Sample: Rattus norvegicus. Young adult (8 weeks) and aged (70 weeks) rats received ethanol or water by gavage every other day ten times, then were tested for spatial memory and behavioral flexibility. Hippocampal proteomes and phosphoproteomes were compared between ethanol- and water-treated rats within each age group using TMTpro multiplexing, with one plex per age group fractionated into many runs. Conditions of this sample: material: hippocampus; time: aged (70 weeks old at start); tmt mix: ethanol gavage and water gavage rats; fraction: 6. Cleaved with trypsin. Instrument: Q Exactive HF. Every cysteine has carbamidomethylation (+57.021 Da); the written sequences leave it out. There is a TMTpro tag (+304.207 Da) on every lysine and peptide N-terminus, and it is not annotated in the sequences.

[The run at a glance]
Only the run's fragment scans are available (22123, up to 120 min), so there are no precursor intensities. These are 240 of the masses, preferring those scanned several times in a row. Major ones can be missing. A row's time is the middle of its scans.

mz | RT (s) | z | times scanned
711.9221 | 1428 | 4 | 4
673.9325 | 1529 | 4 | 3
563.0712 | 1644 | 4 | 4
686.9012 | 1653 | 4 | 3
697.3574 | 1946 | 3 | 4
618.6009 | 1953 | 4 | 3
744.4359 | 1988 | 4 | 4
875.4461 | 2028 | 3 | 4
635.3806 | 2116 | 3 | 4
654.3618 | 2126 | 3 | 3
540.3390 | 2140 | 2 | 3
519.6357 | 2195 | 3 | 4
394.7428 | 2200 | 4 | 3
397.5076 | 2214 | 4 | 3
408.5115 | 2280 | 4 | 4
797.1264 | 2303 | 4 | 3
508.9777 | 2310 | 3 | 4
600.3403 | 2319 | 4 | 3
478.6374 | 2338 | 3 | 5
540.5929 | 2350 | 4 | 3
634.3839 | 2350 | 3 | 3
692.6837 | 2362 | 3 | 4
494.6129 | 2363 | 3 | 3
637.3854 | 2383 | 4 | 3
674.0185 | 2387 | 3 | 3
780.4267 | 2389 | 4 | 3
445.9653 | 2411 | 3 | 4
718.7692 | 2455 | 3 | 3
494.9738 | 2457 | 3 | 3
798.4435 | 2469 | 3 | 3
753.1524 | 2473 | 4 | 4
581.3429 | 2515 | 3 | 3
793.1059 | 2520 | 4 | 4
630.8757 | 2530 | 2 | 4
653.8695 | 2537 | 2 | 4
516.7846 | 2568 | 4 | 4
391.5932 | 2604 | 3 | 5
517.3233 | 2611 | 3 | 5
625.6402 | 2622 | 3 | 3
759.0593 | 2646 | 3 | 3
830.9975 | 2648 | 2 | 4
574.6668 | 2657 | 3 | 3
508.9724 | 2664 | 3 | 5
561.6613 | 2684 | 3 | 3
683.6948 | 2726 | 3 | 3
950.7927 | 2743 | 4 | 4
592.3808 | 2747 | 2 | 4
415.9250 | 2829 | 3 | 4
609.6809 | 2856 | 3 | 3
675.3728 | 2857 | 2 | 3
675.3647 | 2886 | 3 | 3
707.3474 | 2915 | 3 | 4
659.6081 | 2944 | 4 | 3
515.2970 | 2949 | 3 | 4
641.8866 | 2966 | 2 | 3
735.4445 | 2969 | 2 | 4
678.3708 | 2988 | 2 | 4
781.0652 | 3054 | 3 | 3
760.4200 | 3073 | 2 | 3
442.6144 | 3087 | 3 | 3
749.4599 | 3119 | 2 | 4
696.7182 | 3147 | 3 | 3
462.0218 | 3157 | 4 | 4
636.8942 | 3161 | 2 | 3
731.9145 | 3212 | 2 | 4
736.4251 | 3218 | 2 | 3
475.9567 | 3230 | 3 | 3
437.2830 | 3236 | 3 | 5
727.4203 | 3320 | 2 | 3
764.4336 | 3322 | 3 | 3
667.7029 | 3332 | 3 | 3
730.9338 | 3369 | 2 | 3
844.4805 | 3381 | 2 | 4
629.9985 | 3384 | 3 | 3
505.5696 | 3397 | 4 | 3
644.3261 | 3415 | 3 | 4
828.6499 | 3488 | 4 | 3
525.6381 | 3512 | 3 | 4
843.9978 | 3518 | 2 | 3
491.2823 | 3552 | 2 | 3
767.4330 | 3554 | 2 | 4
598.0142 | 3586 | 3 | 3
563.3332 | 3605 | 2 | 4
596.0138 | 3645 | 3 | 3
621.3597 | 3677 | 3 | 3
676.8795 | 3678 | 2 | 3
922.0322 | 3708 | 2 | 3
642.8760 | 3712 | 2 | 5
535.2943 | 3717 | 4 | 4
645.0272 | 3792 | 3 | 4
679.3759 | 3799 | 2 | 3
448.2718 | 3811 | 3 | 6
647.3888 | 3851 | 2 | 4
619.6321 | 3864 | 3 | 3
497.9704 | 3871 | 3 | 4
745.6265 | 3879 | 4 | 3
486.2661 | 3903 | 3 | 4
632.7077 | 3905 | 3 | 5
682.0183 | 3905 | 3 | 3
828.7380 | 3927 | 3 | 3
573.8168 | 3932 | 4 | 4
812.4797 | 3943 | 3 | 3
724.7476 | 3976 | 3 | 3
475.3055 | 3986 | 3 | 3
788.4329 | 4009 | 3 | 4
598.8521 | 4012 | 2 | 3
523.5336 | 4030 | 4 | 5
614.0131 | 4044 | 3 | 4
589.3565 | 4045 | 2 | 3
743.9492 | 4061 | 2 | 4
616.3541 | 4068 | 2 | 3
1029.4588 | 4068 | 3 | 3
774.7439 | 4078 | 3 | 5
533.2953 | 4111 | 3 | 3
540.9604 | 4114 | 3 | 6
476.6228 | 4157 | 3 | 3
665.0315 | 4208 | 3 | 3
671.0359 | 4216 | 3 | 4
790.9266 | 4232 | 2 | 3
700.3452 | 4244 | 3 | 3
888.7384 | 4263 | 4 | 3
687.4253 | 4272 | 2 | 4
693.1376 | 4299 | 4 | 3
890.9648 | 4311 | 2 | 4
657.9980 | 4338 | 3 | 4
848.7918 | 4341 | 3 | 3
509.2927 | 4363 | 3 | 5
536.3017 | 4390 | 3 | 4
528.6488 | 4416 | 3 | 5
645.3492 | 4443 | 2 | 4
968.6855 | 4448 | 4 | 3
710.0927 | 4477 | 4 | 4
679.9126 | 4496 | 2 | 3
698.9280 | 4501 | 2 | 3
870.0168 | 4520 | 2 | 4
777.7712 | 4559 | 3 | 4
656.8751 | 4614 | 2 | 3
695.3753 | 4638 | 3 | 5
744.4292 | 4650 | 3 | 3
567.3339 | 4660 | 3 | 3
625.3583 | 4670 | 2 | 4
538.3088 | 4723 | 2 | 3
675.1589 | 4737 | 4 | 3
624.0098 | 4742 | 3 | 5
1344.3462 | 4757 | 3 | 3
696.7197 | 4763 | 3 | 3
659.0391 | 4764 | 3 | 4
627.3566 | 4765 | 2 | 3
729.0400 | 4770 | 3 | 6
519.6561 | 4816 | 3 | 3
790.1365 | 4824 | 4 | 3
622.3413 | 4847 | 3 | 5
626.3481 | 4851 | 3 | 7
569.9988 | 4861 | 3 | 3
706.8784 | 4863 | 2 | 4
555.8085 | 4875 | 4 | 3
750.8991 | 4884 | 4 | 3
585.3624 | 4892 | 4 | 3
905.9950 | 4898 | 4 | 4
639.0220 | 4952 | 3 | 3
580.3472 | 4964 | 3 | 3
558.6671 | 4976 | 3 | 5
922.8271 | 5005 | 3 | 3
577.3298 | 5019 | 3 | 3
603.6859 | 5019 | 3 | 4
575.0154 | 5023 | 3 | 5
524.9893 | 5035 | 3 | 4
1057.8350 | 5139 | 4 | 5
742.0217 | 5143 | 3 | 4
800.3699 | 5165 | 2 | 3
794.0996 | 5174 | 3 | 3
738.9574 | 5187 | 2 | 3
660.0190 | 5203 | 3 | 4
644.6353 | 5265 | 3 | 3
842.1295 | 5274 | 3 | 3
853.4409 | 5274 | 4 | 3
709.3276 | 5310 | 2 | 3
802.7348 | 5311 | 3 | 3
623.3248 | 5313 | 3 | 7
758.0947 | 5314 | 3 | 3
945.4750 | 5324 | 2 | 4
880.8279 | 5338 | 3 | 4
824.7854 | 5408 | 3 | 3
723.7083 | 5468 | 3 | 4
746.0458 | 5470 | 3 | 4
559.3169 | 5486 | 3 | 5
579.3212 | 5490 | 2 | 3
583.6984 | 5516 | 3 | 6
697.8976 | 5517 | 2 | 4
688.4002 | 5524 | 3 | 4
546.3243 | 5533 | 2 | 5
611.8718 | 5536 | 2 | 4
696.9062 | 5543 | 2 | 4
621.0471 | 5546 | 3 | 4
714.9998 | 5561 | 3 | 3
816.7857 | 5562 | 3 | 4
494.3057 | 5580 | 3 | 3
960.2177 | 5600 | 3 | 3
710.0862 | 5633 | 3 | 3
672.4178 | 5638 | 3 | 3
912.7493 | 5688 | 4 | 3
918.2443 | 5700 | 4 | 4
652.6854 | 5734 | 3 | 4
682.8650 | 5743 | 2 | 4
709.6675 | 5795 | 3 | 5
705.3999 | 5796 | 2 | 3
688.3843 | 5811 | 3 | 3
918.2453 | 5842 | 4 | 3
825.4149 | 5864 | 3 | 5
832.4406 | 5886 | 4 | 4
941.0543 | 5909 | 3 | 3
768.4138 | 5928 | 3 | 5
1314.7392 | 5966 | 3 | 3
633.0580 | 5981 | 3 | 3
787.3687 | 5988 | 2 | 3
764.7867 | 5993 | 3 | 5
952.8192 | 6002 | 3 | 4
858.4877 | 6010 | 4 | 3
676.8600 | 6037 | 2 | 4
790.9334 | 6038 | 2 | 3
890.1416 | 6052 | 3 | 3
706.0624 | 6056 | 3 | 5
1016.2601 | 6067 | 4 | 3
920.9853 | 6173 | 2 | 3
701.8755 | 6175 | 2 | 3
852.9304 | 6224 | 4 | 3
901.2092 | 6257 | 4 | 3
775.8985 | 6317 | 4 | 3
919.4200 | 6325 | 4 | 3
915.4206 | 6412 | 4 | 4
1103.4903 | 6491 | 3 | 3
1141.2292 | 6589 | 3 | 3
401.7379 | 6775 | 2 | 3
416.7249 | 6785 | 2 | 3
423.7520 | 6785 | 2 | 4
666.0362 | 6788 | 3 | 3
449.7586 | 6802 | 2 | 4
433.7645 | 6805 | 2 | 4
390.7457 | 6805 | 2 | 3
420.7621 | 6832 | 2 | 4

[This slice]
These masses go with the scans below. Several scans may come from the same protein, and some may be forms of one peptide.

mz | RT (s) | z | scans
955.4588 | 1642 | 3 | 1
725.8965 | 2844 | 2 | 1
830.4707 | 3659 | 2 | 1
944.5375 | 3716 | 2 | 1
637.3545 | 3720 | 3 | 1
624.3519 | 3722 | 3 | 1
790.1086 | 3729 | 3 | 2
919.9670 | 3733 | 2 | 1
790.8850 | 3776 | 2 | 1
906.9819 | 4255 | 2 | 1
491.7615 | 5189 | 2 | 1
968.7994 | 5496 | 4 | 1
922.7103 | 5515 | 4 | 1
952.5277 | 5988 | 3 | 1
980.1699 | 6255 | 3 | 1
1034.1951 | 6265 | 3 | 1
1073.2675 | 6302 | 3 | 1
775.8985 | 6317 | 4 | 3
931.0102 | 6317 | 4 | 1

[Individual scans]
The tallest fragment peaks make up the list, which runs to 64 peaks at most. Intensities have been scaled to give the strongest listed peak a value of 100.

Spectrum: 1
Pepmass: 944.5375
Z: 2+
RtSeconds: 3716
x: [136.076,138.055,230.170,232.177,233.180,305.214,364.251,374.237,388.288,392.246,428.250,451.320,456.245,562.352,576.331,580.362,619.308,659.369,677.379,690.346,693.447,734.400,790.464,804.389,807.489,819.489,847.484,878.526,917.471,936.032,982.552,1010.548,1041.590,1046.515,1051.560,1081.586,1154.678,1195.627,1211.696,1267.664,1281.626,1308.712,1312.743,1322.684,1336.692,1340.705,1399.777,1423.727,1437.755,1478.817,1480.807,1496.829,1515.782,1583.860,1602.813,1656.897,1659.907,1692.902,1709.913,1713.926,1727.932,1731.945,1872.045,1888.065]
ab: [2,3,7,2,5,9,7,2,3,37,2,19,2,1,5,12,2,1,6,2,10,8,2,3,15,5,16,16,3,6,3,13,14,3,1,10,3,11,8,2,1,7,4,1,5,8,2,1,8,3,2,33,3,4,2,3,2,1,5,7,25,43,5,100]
Labelled peaks: 136.08 Imm-Y | 305.21 whole tag | 364.25 a1 | 392.25 b1 | 451.32 y1 | 456.25 int PSTGL | 562.35 y2-H2O | 576.33 b3 | 580.36 y2 | 619.31 int PSTGLY | 659.37 b4-H2O | 677.38 b4 | 693.45 y3 | 734.40 b5 | 790.46 y4-NH3 | 807.49 y4 | 819.49 a6 | 847.48 b6 | 878.53 y5 | 936.03 p-NH3^2+ | 982.55 a7 | 1010.55 b7 | 1041.59 y6 | 1081.59 b8 | 1154.68 y7 | 1195.63 b9 | 1211.70 y8 | 1308.71 b10 | 1312.74 y9 | 1399.78 y10 | 1437.76 b11 | 1478.82 y11-H2O | 1496.83 y11 | 1888.07 p
Peptide call: SPSTGLYANLEK
Confidence: firm, 99%
Source protein: NAD-dependent protein deacetylase sirtuin-2 (Sirt2, Q5RJQ4)

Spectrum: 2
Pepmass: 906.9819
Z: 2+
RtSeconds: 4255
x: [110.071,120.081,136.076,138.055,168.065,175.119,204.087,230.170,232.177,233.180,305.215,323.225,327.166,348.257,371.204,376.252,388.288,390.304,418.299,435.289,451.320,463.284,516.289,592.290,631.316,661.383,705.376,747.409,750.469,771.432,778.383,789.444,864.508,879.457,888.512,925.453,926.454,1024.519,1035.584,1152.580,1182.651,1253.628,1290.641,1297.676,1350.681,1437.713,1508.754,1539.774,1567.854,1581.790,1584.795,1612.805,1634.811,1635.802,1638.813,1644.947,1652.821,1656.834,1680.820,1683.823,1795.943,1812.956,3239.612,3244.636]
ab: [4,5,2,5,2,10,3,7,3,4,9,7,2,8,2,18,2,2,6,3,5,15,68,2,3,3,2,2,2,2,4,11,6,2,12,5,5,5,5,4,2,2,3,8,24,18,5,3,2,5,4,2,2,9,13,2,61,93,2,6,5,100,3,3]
Labelled peaks: 120.08 Imm-F | 175.12 y1 | 305.22 whole tag | 327.17 int PTQ | 348.26 a1 | 371.20 y3-NH3 | 376.25 b1 | 435.29 a2 | 463.28 b2 | 516.29 y5 | 631.32 y6 | 661.38 b4 | 771.43 b5-H2O | 778.38 y7 | 789.44 b5 | 888.51 b6 | 925.45 y8 | 926.45 y8 isotope | 1024.52 y9 | 1035.58 b7 | 1152.58 y10 | 1182.65 b8 | 1253.63 y11 | 1297.68 b9 | 1350.68 y12 | 1437.71 y13 | 1539.77 b12 | 1812.96 p
Peptide call: ASPTQVFFDGANVR
Confidence: firm, 99%
Source protein: ATP synthase F(1) complex subunit delta, mitochondrial (Atp5f1d, P35434)

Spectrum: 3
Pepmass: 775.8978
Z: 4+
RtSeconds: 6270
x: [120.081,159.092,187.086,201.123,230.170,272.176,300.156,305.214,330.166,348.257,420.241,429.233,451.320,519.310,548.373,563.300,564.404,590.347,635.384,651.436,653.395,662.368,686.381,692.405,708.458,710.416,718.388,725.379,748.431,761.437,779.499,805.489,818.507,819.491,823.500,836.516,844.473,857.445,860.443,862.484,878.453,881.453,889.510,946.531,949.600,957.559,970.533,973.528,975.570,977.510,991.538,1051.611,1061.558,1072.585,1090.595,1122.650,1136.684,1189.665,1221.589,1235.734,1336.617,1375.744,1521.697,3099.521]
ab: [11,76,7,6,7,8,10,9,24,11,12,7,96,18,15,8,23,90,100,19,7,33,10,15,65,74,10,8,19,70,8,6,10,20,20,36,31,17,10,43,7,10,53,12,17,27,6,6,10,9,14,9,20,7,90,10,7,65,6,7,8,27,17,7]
Labelled peaks: 159.09 Imm-W | 300.16 int LAD | 305.21 whole tag | 420.24 b1 | 451.32 y1 | 519.31 b2 | 590.35 b3 | 635.38 y2-H2O | 653.40 y2 | 692.41 y3-H2O | 710.42 y3 | 805.49 y4-H2O | 823.50 y4 | 889.51 b5 | 946.53 b6 | 1051.61 y6 | 1061.56 b7 | 1122.65 y7 | 1221.59 b8 | 1235.73 y8 | 1336.62 b9 | 1521.70 b11
Peptide call: DVAWLGDCDQGCLALADLLGW[+15.9949]K
Confidence: good, 90%
Source protein: NAD-dependent protein deacetylase sirtuin-2 (Sirt2, Q5RJQ4)

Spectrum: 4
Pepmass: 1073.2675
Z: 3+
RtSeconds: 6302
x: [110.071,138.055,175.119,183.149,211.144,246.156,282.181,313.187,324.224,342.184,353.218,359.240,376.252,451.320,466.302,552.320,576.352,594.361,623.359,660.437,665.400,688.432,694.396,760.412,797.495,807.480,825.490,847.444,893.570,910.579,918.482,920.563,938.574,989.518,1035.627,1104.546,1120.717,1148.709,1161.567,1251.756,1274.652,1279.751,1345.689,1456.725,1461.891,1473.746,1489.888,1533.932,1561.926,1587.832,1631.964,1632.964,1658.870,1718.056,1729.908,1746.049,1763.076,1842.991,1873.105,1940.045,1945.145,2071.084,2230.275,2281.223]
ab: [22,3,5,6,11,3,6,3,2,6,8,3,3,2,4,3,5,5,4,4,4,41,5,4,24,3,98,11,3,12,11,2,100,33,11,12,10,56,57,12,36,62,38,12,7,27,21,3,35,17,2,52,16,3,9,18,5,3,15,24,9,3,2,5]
Labelled peaks: 110.07 Imm-H | 175.12 y1 | 183.15 int LP-CO | 211.14 int LP | 246.16 y2 | 282.18 int PLA | 313.19 int AQL | 342.18 int PLM | 353.22 int PLAA | 359.24 y3 | 376.25 b1 | 466.30 int PLAAL | 552.32 int PLMPL | 594.36 int PLAALQ | 623.36 int PLMPLA | 660.44 a4 | 688.43 b4 | 760.41 y6 | 797.50 a5 | 807.48 b5-H2O | 825.49 b5 | 847.44 y7 | 910.58 a6 | 918.48 y8 | 920.56 b6-H2O | 938.57 b6 | 989.52 y9 | 1035.63 b7 | 1104.55 y10 | 1120.72 a8 | 1148.71 b8 | 1161.57 y11 | 1251.76 a9 | 1274.65 y12 | 1279.75 b9 | 1345.69 y13 | 1456.73 y14-NH3 | 1461.89 a11 | 1473.75 y14 | 1489.89 b11 | 1631.96 b13 | 1873.11 b15
Peptide call: AAQLHLPLMPLAALQALGDAASCQLLAR
Confidence: firm, 99%
Source protein: 40-kDa huntingtin-associated protein (F8a1, M0RDU0)

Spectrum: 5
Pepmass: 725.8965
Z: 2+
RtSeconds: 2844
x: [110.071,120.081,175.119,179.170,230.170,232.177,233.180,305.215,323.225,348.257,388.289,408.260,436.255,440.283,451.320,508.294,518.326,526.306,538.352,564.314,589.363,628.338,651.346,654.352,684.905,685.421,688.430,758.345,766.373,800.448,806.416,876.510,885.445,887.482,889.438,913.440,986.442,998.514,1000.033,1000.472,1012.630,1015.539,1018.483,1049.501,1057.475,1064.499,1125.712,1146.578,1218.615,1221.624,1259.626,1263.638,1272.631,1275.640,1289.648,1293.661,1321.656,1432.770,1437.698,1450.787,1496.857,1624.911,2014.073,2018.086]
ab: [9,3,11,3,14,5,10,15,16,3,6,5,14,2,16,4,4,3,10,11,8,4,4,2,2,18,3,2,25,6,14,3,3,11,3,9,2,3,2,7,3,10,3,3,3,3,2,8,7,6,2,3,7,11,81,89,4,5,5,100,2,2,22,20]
Labelled peaks: 120.08 Imm-F | 305.22 whole tag | 408.26 a1 | 436.26 b1 | 451.32 y1 | 538.35 y2 | 564.31 b2 | 651.35 b3 | 685.42 y3 | 766.37 b4 | 800.45 y4 | 885.45 a5 | 887.48 y5 | 913.44 b5 | 998.51 y6-NH3 | 1000.47 b6 | 1015.54 y6 | 1450.79 p
Peptide call: MQSDFSK
Confidence: firm, 99%
Source protein: NAD-dependent protein deacetylase sirtuin-2 (Sirt2, Q5RJQ4)

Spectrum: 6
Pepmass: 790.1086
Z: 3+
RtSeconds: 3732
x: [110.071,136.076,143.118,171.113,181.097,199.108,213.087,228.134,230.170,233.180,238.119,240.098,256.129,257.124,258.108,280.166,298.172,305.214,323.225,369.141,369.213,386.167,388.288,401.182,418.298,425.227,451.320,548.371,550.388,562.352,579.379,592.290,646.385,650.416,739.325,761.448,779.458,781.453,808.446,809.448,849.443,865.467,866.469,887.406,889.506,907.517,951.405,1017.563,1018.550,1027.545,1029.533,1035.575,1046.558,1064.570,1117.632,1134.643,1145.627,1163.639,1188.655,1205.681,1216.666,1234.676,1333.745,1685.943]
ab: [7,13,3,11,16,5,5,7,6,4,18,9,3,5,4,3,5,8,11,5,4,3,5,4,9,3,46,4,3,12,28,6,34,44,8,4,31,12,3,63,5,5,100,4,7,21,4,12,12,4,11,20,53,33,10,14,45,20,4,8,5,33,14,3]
Labelled peaks: 136.08 Imm-Y | 143.12 int VA-CO | 171.11 int VA | 181.10 int PT-H2O | 199.11 int PT | 228.13 int VQ | 238.12 int GPT-H2O | 240.10 int QE-H2O | 256.13 int GPT | 257.12 int QQ | 258.11 int QE | 305.21 whole tag | 369.21 int PTVA | 386.17 int QQE | 418.30 b1 | 451.32 y1 | 562.35 y2-NH3 | 579.38 y2 | 646.39 b4 | 650.42 y3 | 761.45 y4-H2O | 779.46 y4 | 781.45 a5 | 809.45 b5 | 849.44 b6-NH3 | 866.47 b6 | 889.51 y5-H2O | 907.52 y5 | 1017.56 y6-H2O | 1018.55 y6-NH3 | 1035.58 y6 | 1046.56 b8-H2O | 1064.57 b8 | 1134.64 y7 | 1145.63 b9-H2O | 1163.64 b9 | 1188.66 y8-NH3 | 1205.68 y8 | 1216.67 b10-H2O | 1234.68 b10 | 1333.75 b11
Peptide call: LGGNYGPTVAVQQEAQK
Confidence: firm, 99%
Source protein: Branched-chain-amino-acid aminotransferase, mitochondrial (Bcat2, O35854)

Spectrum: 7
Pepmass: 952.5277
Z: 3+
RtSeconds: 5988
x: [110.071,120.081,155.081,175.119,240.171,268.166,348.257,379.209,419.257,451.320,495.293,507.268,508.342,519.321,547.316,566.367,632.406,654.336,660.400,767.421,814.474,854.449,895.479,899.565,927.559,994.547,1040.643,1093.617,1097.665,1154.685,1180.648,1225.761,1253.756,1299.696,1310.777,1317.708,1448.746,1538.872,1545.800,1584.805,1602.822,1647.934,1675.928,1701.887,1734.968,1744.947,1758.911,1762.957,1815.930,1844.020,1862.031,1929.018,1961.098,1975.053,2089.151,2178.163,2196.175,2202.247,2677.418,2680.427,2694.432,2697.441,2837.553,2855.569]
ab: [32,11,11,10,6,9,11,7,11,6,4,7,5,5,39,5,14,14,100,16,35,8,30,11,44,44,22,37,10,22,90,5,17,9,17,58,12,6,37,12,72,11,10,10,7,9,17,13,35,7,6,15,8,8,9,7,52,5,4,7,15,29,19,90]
Labelled peaks: 110.07 Imm-H | 120.08 Imm-F | 155.08 int PG | 175.12 y1 | 268.17 int LPG | 379.21 y3 | 419.26 b1 | 495.29 int PGLLGG | 507.27 y4 | 519.32 a2 | 547.32 b2 | 632.41 a3 | 654.34 y5 | 660.40 b3 | 767.42 y6 | 814.47 b5 | 895.48 y7 | 899.57 a6 | 927.56 b6 | 994.55 y8 | 1040.64 b7 | 1093.62 y9 | 1097.67 b8 | 1154.69 b9 | 1180.65 y10 | 1225.76 a10 | 1253.76 b10 | 1299.70 y11-H2O | 1310.78 b11 | 1317.71 y11 | 1448.75 y12 | 1538.87 b13 | 1545.80 y13 | 1584.81 y14-H2O | 1602.82 y14 | 1647.93 a14 | 1675.93 b14 | 1701.89 y15 | 1734.97 a15 | 1744.95 b15-H2O | 1758.91 y16 | 1762.96 b15 | 1815.93 y17 | 1844.02 b16-H2O | 1862.03 b16 | 1929.02 y18 | 1961.10 b17 | 2089.15 b18 | 2178.16 y21-H2O | 2196.18 y21 | 2202.25 b19 | 2855.57 p
Peptide call: NQLPGLLGGVGPMHSVVQLFQGFR
Confidence: firm, 99%
Source protein: Autophagy related 2A (Atg2a, A0A8I6A310)

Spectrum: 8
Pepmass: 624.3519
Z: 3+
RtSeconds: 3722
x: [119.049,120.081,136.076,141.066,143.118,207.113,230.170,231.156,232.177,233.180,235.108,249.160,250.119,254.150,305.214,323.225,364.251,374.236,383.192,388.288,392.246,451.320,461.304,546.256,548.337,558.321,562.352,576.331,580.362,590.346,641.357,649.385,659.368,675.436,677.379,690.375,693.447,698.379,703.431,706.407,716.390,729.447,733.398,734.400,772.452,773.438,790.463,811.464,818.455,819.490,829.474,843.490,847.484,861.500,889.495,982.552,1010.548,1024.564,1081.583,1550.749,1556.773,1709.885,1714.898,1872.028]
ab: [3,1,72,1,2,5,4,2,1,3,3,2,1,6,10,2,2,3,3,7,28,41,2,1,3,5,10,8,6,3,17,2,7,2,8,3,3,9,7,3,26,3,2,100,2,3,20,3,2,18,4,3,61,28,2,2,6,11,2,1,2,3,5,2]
Compared with scan 1, the neutral mass is about 17.03 Da lighter. The peaks in common include scan 1's b4, b5, b6, b7, b8, y1, y2 and y3. Shifted by that mass: that scan's y4 to 790.46, y5 to 861.50, y6 to 1024.56.
Labelled peaks: 136.08 Imm-Y | 207.11 int YA-CO | 235.11 int YA | 305.21 whole tag | 364.25 a1 | 392.25 b1 | 451.32 y1 | 461.30 a2 | 548.34 a3 | 558.32 b3-H2O | 562.35 y2-H2O | 576.33 b3 | 580.36 y2 | 649.39 a4 | 659.37 b4-H2O | 675.44 y3-H2O | 677.38 b4 | 693.45 y3 | 706.41 a5 | 716.39 b5-H2O | 734.40 b5 | 772.45 y4-H2O | 773.44 y4-NH3 | 790.46 y4 | 819.49 a6 | 829.47 b6-H2O | 843.49 y5-H2O | 847.48 b6 | 861.50 y5 | 982.55 a7 | 1010.55 b7 | 1024.56 y6 | 1081.58 b8
Peptide call: SPSTGLYAN[-17.0265]LEK
Confidence: good, 90%
Source protein: NAD-dependent protein deacetylase sirtuin-2 (Sirt2, Q5RJQ4)

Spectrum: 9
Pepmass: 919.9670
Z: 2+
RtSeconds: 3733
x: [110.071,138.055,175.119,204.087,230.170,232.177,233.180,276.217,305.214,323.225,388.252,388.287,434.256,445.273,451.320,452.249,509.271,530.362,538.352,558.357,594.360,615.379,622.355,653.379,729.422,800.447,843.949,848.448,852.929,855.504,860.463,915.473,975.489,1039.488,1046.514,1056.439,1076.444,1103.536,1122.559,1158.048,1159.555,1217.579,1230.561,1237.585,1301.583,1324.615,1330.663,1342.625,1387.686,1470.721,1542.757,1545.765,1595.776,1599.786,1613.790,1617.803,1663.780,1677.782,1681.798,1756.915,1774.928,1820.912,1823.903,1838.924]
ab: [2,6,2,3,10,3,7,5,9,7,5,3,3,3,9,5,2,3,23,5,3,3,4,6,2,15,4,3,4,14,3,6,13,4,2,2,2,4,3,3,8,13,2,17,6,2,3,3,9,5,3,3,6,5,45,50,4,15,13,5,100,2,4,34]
Labelled peaks: 305.21 whole tag | 445.27 b2-CH4SO | 451.32 y1 | 452.25 b1 | 509.27 b2 | 538.35 y2 | 558.36 b3-CH4SO | 594.36 a3 | 615.38 b4-CH4SO | 622.36 b3 | 653.38 y3 | 729.42 b6-CH4SO | 800.45 y4 | 860.46 b7-CH4SO | 915.47 y5 | 975.49 b8-CH4SO | 1039.49 b8 | 1046.51 y6 | 1103.54 y7 | 1122.56 b9-CH4SO | 1217.58 y9 | 1237.59 b10-CH4SO | 1301.58 b10 | 1324.62 b11-CH4SO | 1330.66 y10 | 1387.69 y11 | 1838.92 p
Peptide call: M[+15.9949]GLGGGMDFDSK
Confidence: firm, 99%
Source protein: NAD-dependent protein deacetylase sirtuin-2 (Sirt2, Q5RJQ4)

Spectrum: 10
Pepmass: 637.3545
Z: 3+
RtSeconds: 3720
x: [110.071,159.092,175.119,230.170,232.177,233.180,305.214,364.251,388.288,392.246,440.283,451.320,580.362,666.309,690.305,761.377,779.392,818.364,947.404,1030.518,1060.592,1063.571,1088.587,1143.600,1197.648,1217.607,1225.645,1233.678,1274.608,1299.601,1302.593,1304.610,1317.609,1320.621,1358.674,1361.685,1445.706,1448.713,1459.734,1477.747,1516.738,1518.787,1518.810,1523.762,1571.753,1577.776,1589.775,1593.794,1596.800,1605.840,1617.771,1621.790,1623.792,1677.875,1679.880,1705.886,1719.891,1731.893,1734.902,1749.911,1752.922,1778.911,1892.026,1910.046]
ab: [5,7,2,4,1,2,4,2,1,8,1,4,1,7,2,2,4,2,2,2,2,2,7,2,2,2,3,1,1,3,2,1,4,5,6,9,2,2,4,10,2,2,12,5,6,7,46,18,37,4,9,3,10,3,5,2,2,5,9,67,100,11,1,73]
Labelled peaks: -
Peptide call: none found

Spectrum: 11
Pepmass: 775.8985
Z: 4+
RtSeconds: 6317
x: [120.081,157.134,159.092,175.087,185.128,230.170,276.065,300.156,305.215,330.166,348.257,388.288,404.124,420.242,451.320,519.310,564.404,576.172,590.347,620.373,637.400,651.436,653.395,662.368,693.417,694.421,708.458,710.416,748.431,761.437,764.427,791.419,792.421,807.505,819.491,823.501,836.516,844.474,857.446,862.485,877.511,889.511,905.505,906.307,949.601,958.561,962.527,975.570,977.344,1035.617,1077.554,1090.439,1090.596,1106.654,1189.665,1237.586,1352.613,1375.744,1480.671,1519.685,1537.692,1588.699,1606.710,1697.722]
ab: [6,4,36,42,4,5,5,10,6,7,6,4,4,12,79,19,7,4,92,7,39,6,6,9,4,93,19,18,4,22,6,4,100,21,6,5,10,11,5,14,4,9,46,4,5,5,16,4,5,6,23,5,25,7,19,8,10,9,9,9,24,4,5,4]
Same precursor as scan 3. A modification may sit on another residue here, which would move the fragments between the two sites. Shared peaks include scan 3's b1, b2, b3 and y1.
Labelled peaks: 157.13 int LA-CO | 159.09 Imm-W | 185.13 int LA | 276.07 int DC | 300.16 int LAD | 305.22 whole tag | 404.12 int CDQ | 420.24 b1 | 451.32 y1 | 519.31 b2 | 590.35 b3 | 620.37 y2-NH3 | 637.40 y2 | 694.42 y3 | 764.43 a4 | 792.42 b4 | 807.51 y4 | 877.51 a5 | 905.51 b5 | 962.53 b6 | 1035.62 y6 | 1077.55 b7 | 1106.65 y7 | 1237.59 b8 | 1352.61 b9 | 1480.67 b10 | 1519.69 b11-H2O | 1537.69 b11 | 1697.72 b12
Peptide call: DVAW[+15.9949]LGDCDQGCLALADLLGWK
Confidence: good, 90%
Source protein: NAD-dependent protein deacetylase sirtuin-2 (Sirt2, Q5RJQ4)

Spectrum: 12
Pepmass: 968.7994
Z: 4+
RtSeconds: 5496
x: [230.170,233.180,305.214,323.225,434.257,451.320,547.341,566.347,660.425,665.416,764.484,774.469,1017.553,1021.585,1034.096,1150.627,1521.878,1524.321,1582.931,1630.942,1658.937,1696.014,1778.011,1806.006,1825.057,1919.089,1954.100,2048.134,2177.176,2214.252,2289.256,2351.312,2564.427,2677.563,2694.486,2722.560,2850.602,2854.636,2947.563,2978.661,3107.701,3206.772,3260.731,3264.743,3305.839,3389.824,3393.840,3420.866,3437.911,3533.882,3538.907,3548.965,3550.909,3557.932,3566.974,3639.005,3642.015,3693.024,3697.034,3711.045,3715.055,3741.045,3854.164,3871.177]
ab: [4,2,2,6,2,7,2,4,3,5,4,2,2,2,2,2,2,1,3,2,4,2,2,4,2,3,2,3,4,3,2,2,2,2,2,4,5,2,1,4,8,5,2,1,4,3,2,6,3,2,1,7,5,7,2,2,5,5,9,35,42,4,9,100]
Labelled peaks: -
Peptide call: unassigned

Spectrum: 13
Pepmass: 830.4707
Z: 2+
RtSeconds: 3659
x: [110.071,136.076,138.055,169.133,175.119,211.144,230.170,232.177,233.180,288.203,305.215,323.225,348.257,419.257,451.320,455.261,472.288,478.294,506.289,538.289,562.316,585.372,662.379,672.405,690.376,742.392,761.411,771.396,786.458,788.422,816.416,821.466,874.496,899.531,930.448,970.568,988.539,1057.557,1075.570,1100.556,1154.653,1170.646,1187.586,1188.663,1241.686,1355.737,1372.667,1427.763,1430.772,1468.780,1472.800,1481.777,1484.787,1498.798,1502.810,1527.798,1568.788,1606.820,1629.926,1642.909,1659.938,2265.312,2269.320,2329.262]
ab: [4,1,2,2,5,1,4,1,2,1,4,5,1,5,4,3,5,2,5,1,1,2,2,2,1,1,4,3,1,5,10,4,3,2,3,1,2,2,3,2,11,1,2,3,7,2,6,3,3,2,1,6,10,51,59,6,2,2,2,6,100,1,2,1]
Labelled peaks: 175.12 y1 | 305.22 whole tag | 419.26 b1 | 455.26 y4-NH3 | 472.29 y4 | 478.29 a2 | 506.29 b2 | 585.37 y5 | 662.38 a4 | 672.41 y6 | 690.38 b4 | 761.41 b5 | 821.47 p-H2O^2+ | 874.50 b6 | 899.53 y8 | 970.57 y9 | 988.54 b7 | 1057.56 b8-H2O | 1075.57 b8 | 1154.65 y11 | 1170.65 b9-H2O | 1188.66 b9 | 1241.69 y12 | 1659.94 p
Peptide call: NSPSALNSLPLSR
Confidence: firm, 99%
Source protein: GDP-D-glucose phosphorylase 1 (Gdpgp1, A0A8I5Y6P3)

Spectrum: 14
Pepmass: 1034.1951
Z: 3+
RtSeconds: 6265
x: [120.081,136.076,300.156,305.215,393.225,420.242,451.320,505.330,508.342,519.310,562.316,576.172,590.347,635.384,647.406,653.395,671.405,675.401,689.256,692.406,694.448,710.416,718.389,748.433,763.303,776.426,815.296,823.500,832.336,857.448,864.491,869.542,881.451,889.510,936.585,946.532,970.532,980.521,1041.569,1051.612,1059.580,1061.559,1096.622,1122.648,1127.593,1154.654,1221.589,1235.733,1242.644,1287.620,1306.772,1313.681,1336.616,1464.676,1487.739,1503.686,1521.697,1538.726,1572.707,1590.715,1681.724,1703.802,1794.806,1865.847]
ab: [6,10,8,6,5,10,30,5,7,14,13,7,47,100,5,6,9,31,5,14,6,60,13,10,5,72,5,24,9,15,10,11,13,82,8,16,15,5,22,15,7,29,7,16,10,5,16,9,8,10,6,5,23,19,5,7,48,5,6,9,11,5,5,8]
The same neutral mass as scan 3, in a different charge state and at about the same time. Shared peaks include that scan's b11, y1, y2, y3, y4, y6, y7 and y8.
Labelled peaks: 300.16 int LAD | 305.22 whole tag | 420.24 b1 | 451.32 y1 | 519.31 b2 | 590.35 b3 | 635.38 y2-H2O | 653.40 y2 | 692.41 y3-H2O | 710.42 y3 | 748.43 a4 | 776.43 b4 | 823.50 y4 | 889.51 b5 | 936.59 y5 | 946.53 b6 | 1051.61 y6 | 1061.56 b7 | 1122.65 y7 | 1221.59 b8 | 1235.73 y8 | 1306.77 y9 | 1336.62 b9 | 1464.68 b10 | 1503.69 b11-H2O | 1521.70 b11 | 1681.72 b12 | 1794.81 b13 | 1865.85 b14
Peptide call: DVAWLGDCDQGCLALADLLGW[+15.9949]K
Confidence: good, 90%
Source protein: NAD-dependent protein deacetylase sirtuin-2 (Sirt2, Q5RJQ4)

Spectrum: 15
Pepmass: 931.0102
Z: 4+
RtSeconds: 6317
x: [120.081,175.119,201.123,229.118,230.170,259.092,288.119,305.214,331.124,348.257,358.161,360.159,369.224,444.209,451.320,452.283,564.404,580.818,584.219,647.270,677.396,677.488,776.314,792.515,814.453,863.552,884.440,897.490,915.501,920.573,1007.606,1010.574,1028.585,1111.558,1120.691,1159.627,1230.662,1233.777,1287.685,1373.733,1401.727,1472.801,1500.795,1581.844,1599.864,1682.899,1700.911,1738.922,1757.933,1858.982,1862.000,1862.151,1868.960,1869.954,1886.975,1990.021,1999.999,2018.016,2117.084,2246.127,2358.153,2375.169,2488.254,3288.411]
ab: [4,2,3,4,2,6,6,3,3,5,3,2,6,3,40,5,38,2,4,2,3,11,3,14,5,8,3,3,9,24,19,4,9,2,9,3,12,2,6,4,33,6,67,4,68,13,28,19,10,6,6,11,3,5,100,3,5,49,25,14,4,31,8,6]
Labelled peaks: 120.08 Imm-F | 201.12 int VT | 229.12 int VE | 259.09 int EE | 288.12 int TGE | 305.21 whole tag | 331.12 int SGAD | 358.16 int VEE | 360.16 int EMV | 451.32 y1 | 452.28 b1 | 564.40 y2 | 677.40 b3 | 677.49 y3 | 792.52 y4 | 814.45 b4 | 863.55 y5 | 897.49 b5-H2O | 915.50 b5 | 920.57 y6 | 1007.61 y7 | 1010.57 b6-H2O | 1028.59 b6 | 1120.69 y8 | 1159.63 b7 | 1230.66 b8 | 1233.78 y9 | 1287.69 b9 | 1373.73 a10 | 1401.73 b10 | 1472.80 a11 | 1500.80 b11 | 1581.84 b12-H2O | 1599.86 b12 | 1682.90 b13-H2O | 1700.91 b13 | 1757.93 b14 | 1858.98 a15 | 1868.96 b15-H2O | 1869.95 b15-NH3 | 1886.98 b15 | 1990.02 a16 | 2000.00 b16-H2O | 2018.02 b16 | 2117.08 b17 | 2246.13 b18 | 2358.15 b19-NH3 | 2375.17 b19 | 2488.25 b20
Peptide call: FPQHTIMAGNVVTGEMVEELILSGADIIK
Confidence: firm, 99%
Source protein: GMP reductase (Gmpr2, A0A0G2JX25)

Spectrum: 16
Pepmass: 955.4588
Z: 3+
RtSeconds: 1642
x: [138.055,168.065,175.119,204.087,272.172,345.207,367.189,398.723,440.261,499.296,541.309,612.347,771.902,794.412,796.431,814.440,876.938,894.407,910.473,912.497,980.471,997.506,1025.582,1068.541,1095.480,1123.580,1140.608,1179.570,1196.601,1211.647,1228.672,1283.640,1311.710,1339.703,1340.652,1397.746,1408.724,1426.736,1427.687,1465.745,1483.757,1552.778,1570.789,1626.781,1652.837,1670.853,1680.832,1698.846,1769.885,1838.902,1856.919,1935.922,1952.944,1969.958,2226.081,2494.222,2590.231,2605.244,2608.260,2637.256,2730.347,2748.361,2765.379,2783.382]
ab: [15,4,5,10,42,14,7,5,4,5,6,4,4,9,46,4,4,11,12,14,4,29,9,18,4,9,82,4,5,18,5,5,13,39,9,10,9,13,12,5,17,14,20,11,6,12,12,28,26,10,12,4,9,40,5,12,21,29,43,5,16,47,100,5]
Labelled peaks: 175.12 y1 | 272.17 y2 | 398.72 y8-H3PO4^2+ | 440.26 y4-H3PO4 | 541.31 y5-H3PO4 | 612.35 y6-H3PO4 | 796.43 y8-H3PO4 | 876.94 b14-NH3^2+ | 894.41 y8 | 910.47 y9-H3PO4 | 912.50 b5 | 997.51 y10-H3PO4 | 1025.58 b6 | 1068.54 y11-H3PO4 | 1095.48 y10 | 1123.58 b7-NH3 | 1140.61 b7 | 1196.60 y12-H3PO4 | 1211.65 b8 | 1283.64 y13-H3PO4 | 1311.71 a9 | 1339.70 b9 | 1340.65 y14-H3PO4 | 1408.72 b10-H2O | 1426.74 b10 | 1427.69 y15-H3PO4 | 1465.75 b11-H2O | 1483.76 b11 | 1552.78 b12-H2O | 1570.79 b12 | 1626.78 y17-H3PO4 | 1670.85 a13 | 1680.83 b13-H2O | 1698.85 b13 | 1769.89 b14 | 1838.90 b15-H2O | 1856.92 b15 | 1952.94 b16-H2O | 2226.08 b19
Peptide call: REHANIDAQSGSQASNPSATVS[+79.9663]PR
Confidence: good, 95%
Source protein: NAD-dependent protein deacetylase sirtuin-2 (Sirt2, Q5RJQ4)

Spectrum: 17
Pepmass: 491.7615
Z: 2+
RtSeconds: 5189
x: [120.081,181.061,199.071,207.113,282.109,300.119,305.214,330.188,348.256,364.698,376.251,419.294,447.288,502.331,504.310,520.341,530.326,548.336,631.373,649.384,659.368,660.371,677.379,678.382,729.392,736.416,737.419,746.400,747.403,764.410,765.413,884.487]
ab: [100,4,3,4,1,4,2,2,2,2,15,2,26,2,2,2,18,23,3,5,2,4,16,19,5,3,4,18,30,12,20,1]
Labelled peaks: -
Peptide call: not identified

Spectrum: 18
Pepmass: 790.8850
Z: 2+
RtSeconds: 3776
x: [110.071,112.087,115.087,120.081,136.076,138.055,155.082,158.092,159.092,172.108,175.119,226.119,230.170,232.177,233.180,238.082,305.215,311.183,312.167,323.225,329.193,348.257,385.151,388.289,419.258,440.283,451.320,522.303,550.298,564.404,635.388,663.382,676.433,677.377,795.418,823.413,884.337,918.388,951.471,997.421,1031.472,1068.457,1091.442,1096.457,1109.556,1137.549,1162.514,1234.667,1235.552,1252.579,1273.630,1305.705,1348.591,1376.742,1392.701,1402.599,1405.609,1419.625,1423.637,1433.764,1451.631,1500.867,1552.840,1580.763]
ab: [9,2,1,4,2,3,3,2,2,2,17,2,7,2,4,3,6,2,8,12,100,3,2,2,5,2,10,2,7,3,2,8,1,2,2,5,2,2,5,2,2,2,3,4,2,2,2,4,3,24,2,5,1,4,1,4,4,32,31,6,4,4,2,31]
Labelled peaks: 112.09 Imm-R-NH3 | 155.08 int PG | 158.09 y1-NH3 | 159.09 Imm-W | 175.12 y1 | 305.22 whole tag | 311.18 y3-H2O | 312.17 y3-NH3 | 329.19 y3 | 419.26 b1 | 522.30 a2 | 550.30 b2 | 635.39 a3 | 663.38 b3 | 795.42 a4 | 823.41 b4 | 918.39 y7 | 951.47 b5 | 1031.47 y8 | 1109.56 a6 | 1137.55 b6 | 1162.51 y9 | 1235.55 b7-NH3 | 1252.58 b7 | 1580.76 p
Peptide call: NMLCQWDPGR
Confidence: firm, 99%
Source protein: Interleukin-6 receptor subunit beta (Il6st, Q7TQ89)

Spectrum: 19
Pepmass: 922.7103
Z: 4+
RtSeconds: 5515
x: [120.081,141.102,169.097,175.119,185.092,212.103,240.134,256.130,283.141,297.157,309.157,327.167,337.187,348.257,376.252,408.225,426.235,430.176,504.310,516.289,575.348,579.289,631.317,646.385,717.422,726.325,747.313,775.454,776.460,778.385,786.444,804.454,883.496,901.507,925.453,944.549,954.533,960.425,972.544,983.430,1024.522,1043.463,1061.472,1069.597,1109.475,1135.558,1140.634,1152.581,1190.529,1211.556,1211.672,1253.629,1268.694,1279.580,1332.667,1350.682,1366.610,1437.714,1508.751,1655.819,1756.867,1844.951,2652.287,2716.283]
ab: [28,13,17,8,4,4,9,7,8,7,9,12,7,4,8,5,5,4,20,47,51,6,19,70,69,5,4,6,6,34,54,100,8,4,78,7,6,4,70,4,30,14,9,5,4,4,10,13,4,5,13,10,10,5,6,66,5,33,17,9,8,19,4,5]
Relative to scan 2, the neutral mass is about 1874.86 Da heavier. Shared peaks include scan 2's y6, y7, y8, y9, y10, y11, y12 and y13.
Labelled peaks: 120.08 Imm-F | 141.10 int PA-CO | 169.10 int PA | 175.12 y1 | 185.09 int SP | 212.10 int GPG | 240.13 int APA | 256.13 int ASP | 283.14 int PGQ | 297.16 int PAAG | 309.16 int PTQ-H2O | 327.17 int PTQ | 337.19 int PAPA | 348.26 a1 | 376.25 b1 | 408.23 int PAPAA | 426.24 int PTQV | 430.18 int PGQM[+15.9949] | 504.31 b2 | 516.29 y5 | 575.35 b3 | 631.32 y6 | 646.39 b4 | 717.42 b5 | 776.46 a6 | 778.39 y7 | 786.44 b6-H2O | 804.45 b6 | 883.50 b7-H2O | 901.51 b7 | 925.45 y8 | 944.55 a8 | 954.53 b8-H2O | 972.54 b8 | 1024.52 y9 | 1069.60 b9 | 1135.56 y10-NH3 | 1140.63 b10 | 1152.58 y10 | 1211.67 b11 | 1253.63 y11 | 1268.69 b12 | 1332.67 y12-H2O | 1350.68 y12 | 1437.71 y13 | 1508.75 y14 | 1655.82 y15 | 1756.87 y16 | 2652.29 y26-CH4SO | 2716.28 y26
Peptide call: AQAAASPAPAAGPGQM[+15.9949]SFTFASPTQVFFDGANVR
Confidence: tentative, 50%
Competing matches: AQAAASPAPAAGP[+15.9949]GQMSFTFASPTQVFFDGANVR [tentative, 50%]
Source protein: ATP synthase F(1) complex subunit delta, mitochondrial (Atp5f1d, P35434)

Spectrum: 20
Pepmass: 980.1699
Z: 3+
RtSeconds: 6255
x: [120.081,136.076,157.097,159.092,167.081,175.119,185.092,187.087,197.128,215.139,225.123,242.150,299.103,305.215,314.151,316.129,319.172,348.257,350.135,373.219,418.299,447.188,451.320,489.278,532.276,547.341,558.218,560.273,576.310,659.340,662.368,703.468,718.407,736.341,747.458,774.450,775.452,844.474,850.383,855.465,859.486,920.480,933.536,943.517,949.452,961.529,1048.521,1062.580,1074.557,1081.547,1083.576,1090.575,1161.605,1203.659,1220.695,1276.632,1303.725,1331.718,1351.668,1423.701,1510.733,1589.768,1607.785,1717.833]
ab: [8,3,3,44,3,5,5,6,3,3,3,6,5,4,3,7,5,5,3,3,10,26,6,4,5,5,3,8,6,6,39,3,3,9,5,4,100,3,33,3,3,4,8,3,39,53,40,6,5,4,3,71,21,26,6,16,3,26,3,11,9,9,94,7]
Labelled peaks: 120.08 Imm-F | 157.10 int PS-CO | 159.09 Imm-W | 167.08 int PS-H2O | 175.12 y1 | 185.09 int PS | 242.15 int LQ | 305.22 whole tag | 316.13 int WE | 319.17 y3 | 350.14 int SFD | 418.30 b1 | 447.19 int PSFD | 489.28 y5 | 547.34 b2 | 560.27 int PSFDI | 576.31 y6 | 659.34 int PSFDIV | 662.37 b3 | 736.34 y7 | 747.46 a4 | 775.45 b4 | 850.38 y8 | 933.54 a5 | 943.52 b5-H2O | 949.45 y9 | 961.53 b5 | 1048.52 y10 | 1062.58 a6 | 1090.58 b6 | 1161.61 y11 | 1203.66 b7 | 1276.63 y12 | 1303.73 a8 | 1331.72 b8 | 1423.70 y13 | 1510.73 y14 | 1589.77 y15-H2O | 1607.79 y15 | 1717.83 y16-H2O
Peptide call: IEDLWELQPSFDIVVNCSGLGSR
Confidence: firm, 99%
Source protein: D-aspartate oxidase (Ddo, D3ZDM7)

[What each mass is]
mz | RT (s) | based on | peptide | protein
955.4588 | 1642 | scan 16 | REHANIDAQSGSQASNPSATVS[+79.9663]PR | Sirt2
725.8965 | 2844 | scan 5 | MQSDFSK | Sirt2
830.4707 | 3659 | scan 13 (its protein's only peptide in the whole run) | NSPSALNSLPLSR | Gdpgp1 (rests on one peptide)
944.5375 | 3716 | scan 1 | SPSTGLYANLEK | Sirt2
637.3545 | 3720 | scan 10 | unknown | -
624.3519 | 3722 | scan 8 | SPSTGLYAN[-17.0265]LEK | Sirt2
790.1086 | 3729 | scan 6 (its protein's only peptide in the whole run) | LGGNYGPTVAVQQEAQK | Bcat2 (rests on one peptide)
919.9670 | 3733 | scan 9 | M[+15.9949]GLGGGMDFDSK | Sirt2
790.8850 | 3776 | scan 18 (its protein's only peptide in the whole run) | NMLCQWDPGR | Il6st (rests on one peptide)
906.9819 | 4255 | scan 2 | ASPTQVFFDGANVR | Atp5f1d
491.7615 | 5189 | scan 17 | unknown | -
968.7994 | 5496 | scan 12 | unknown | -
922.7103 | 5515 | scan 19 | AQAAASPAPAAGPGQM[+15.9949]SFTFASPTQVFFDGANVR (site uncertain) | Atp5f1d
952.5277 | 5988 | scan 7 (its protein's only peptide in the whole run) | NQLPGLLGGVGPMHSVVQLFQGFR | Atg2a (rests on one peptide)
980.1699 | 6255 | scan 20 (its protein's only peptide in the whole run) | IEDLWELQPSFDIVVNCSGLGSR | Ddo (rests on one peptide)
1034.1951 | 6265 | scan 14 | DVAWLGDCDQGCLALADLLGW[+15.9949]K | Sirt2
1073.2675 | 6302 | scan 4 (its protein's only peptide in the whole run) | AAQLHLPLMPLAALQALGDAASCQLLAR | F8a1 (rests on one peptide)
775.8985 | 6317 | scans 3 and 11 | DVAW[+15.9949]LGDCDQGCLALADLLGWK | Sirt2
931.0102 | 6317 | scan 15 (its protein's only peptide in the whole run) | FPQHTIMAGNVVTGEMVEELILSGADIIK | Gmpr2 (rests on one peptide)

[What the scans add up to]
- Scans 1, 3, 5, 8, 9, 11, 14 and 16: 5 peptides of NAD-dependent protein deacetylase sirtuin-2 (Sirt2, Q5RJQ4). These scans cover residues 61-72, 210-216, 264-275, 280-301 and 309-332 of its 350 residues.
- Scans 2 and 19: 2 peptides of ATP synthase F(1) complex subunit delta, mitochondrial (Atp5f1d, P35434). These scans cover residues 23-56 of its 168 residues.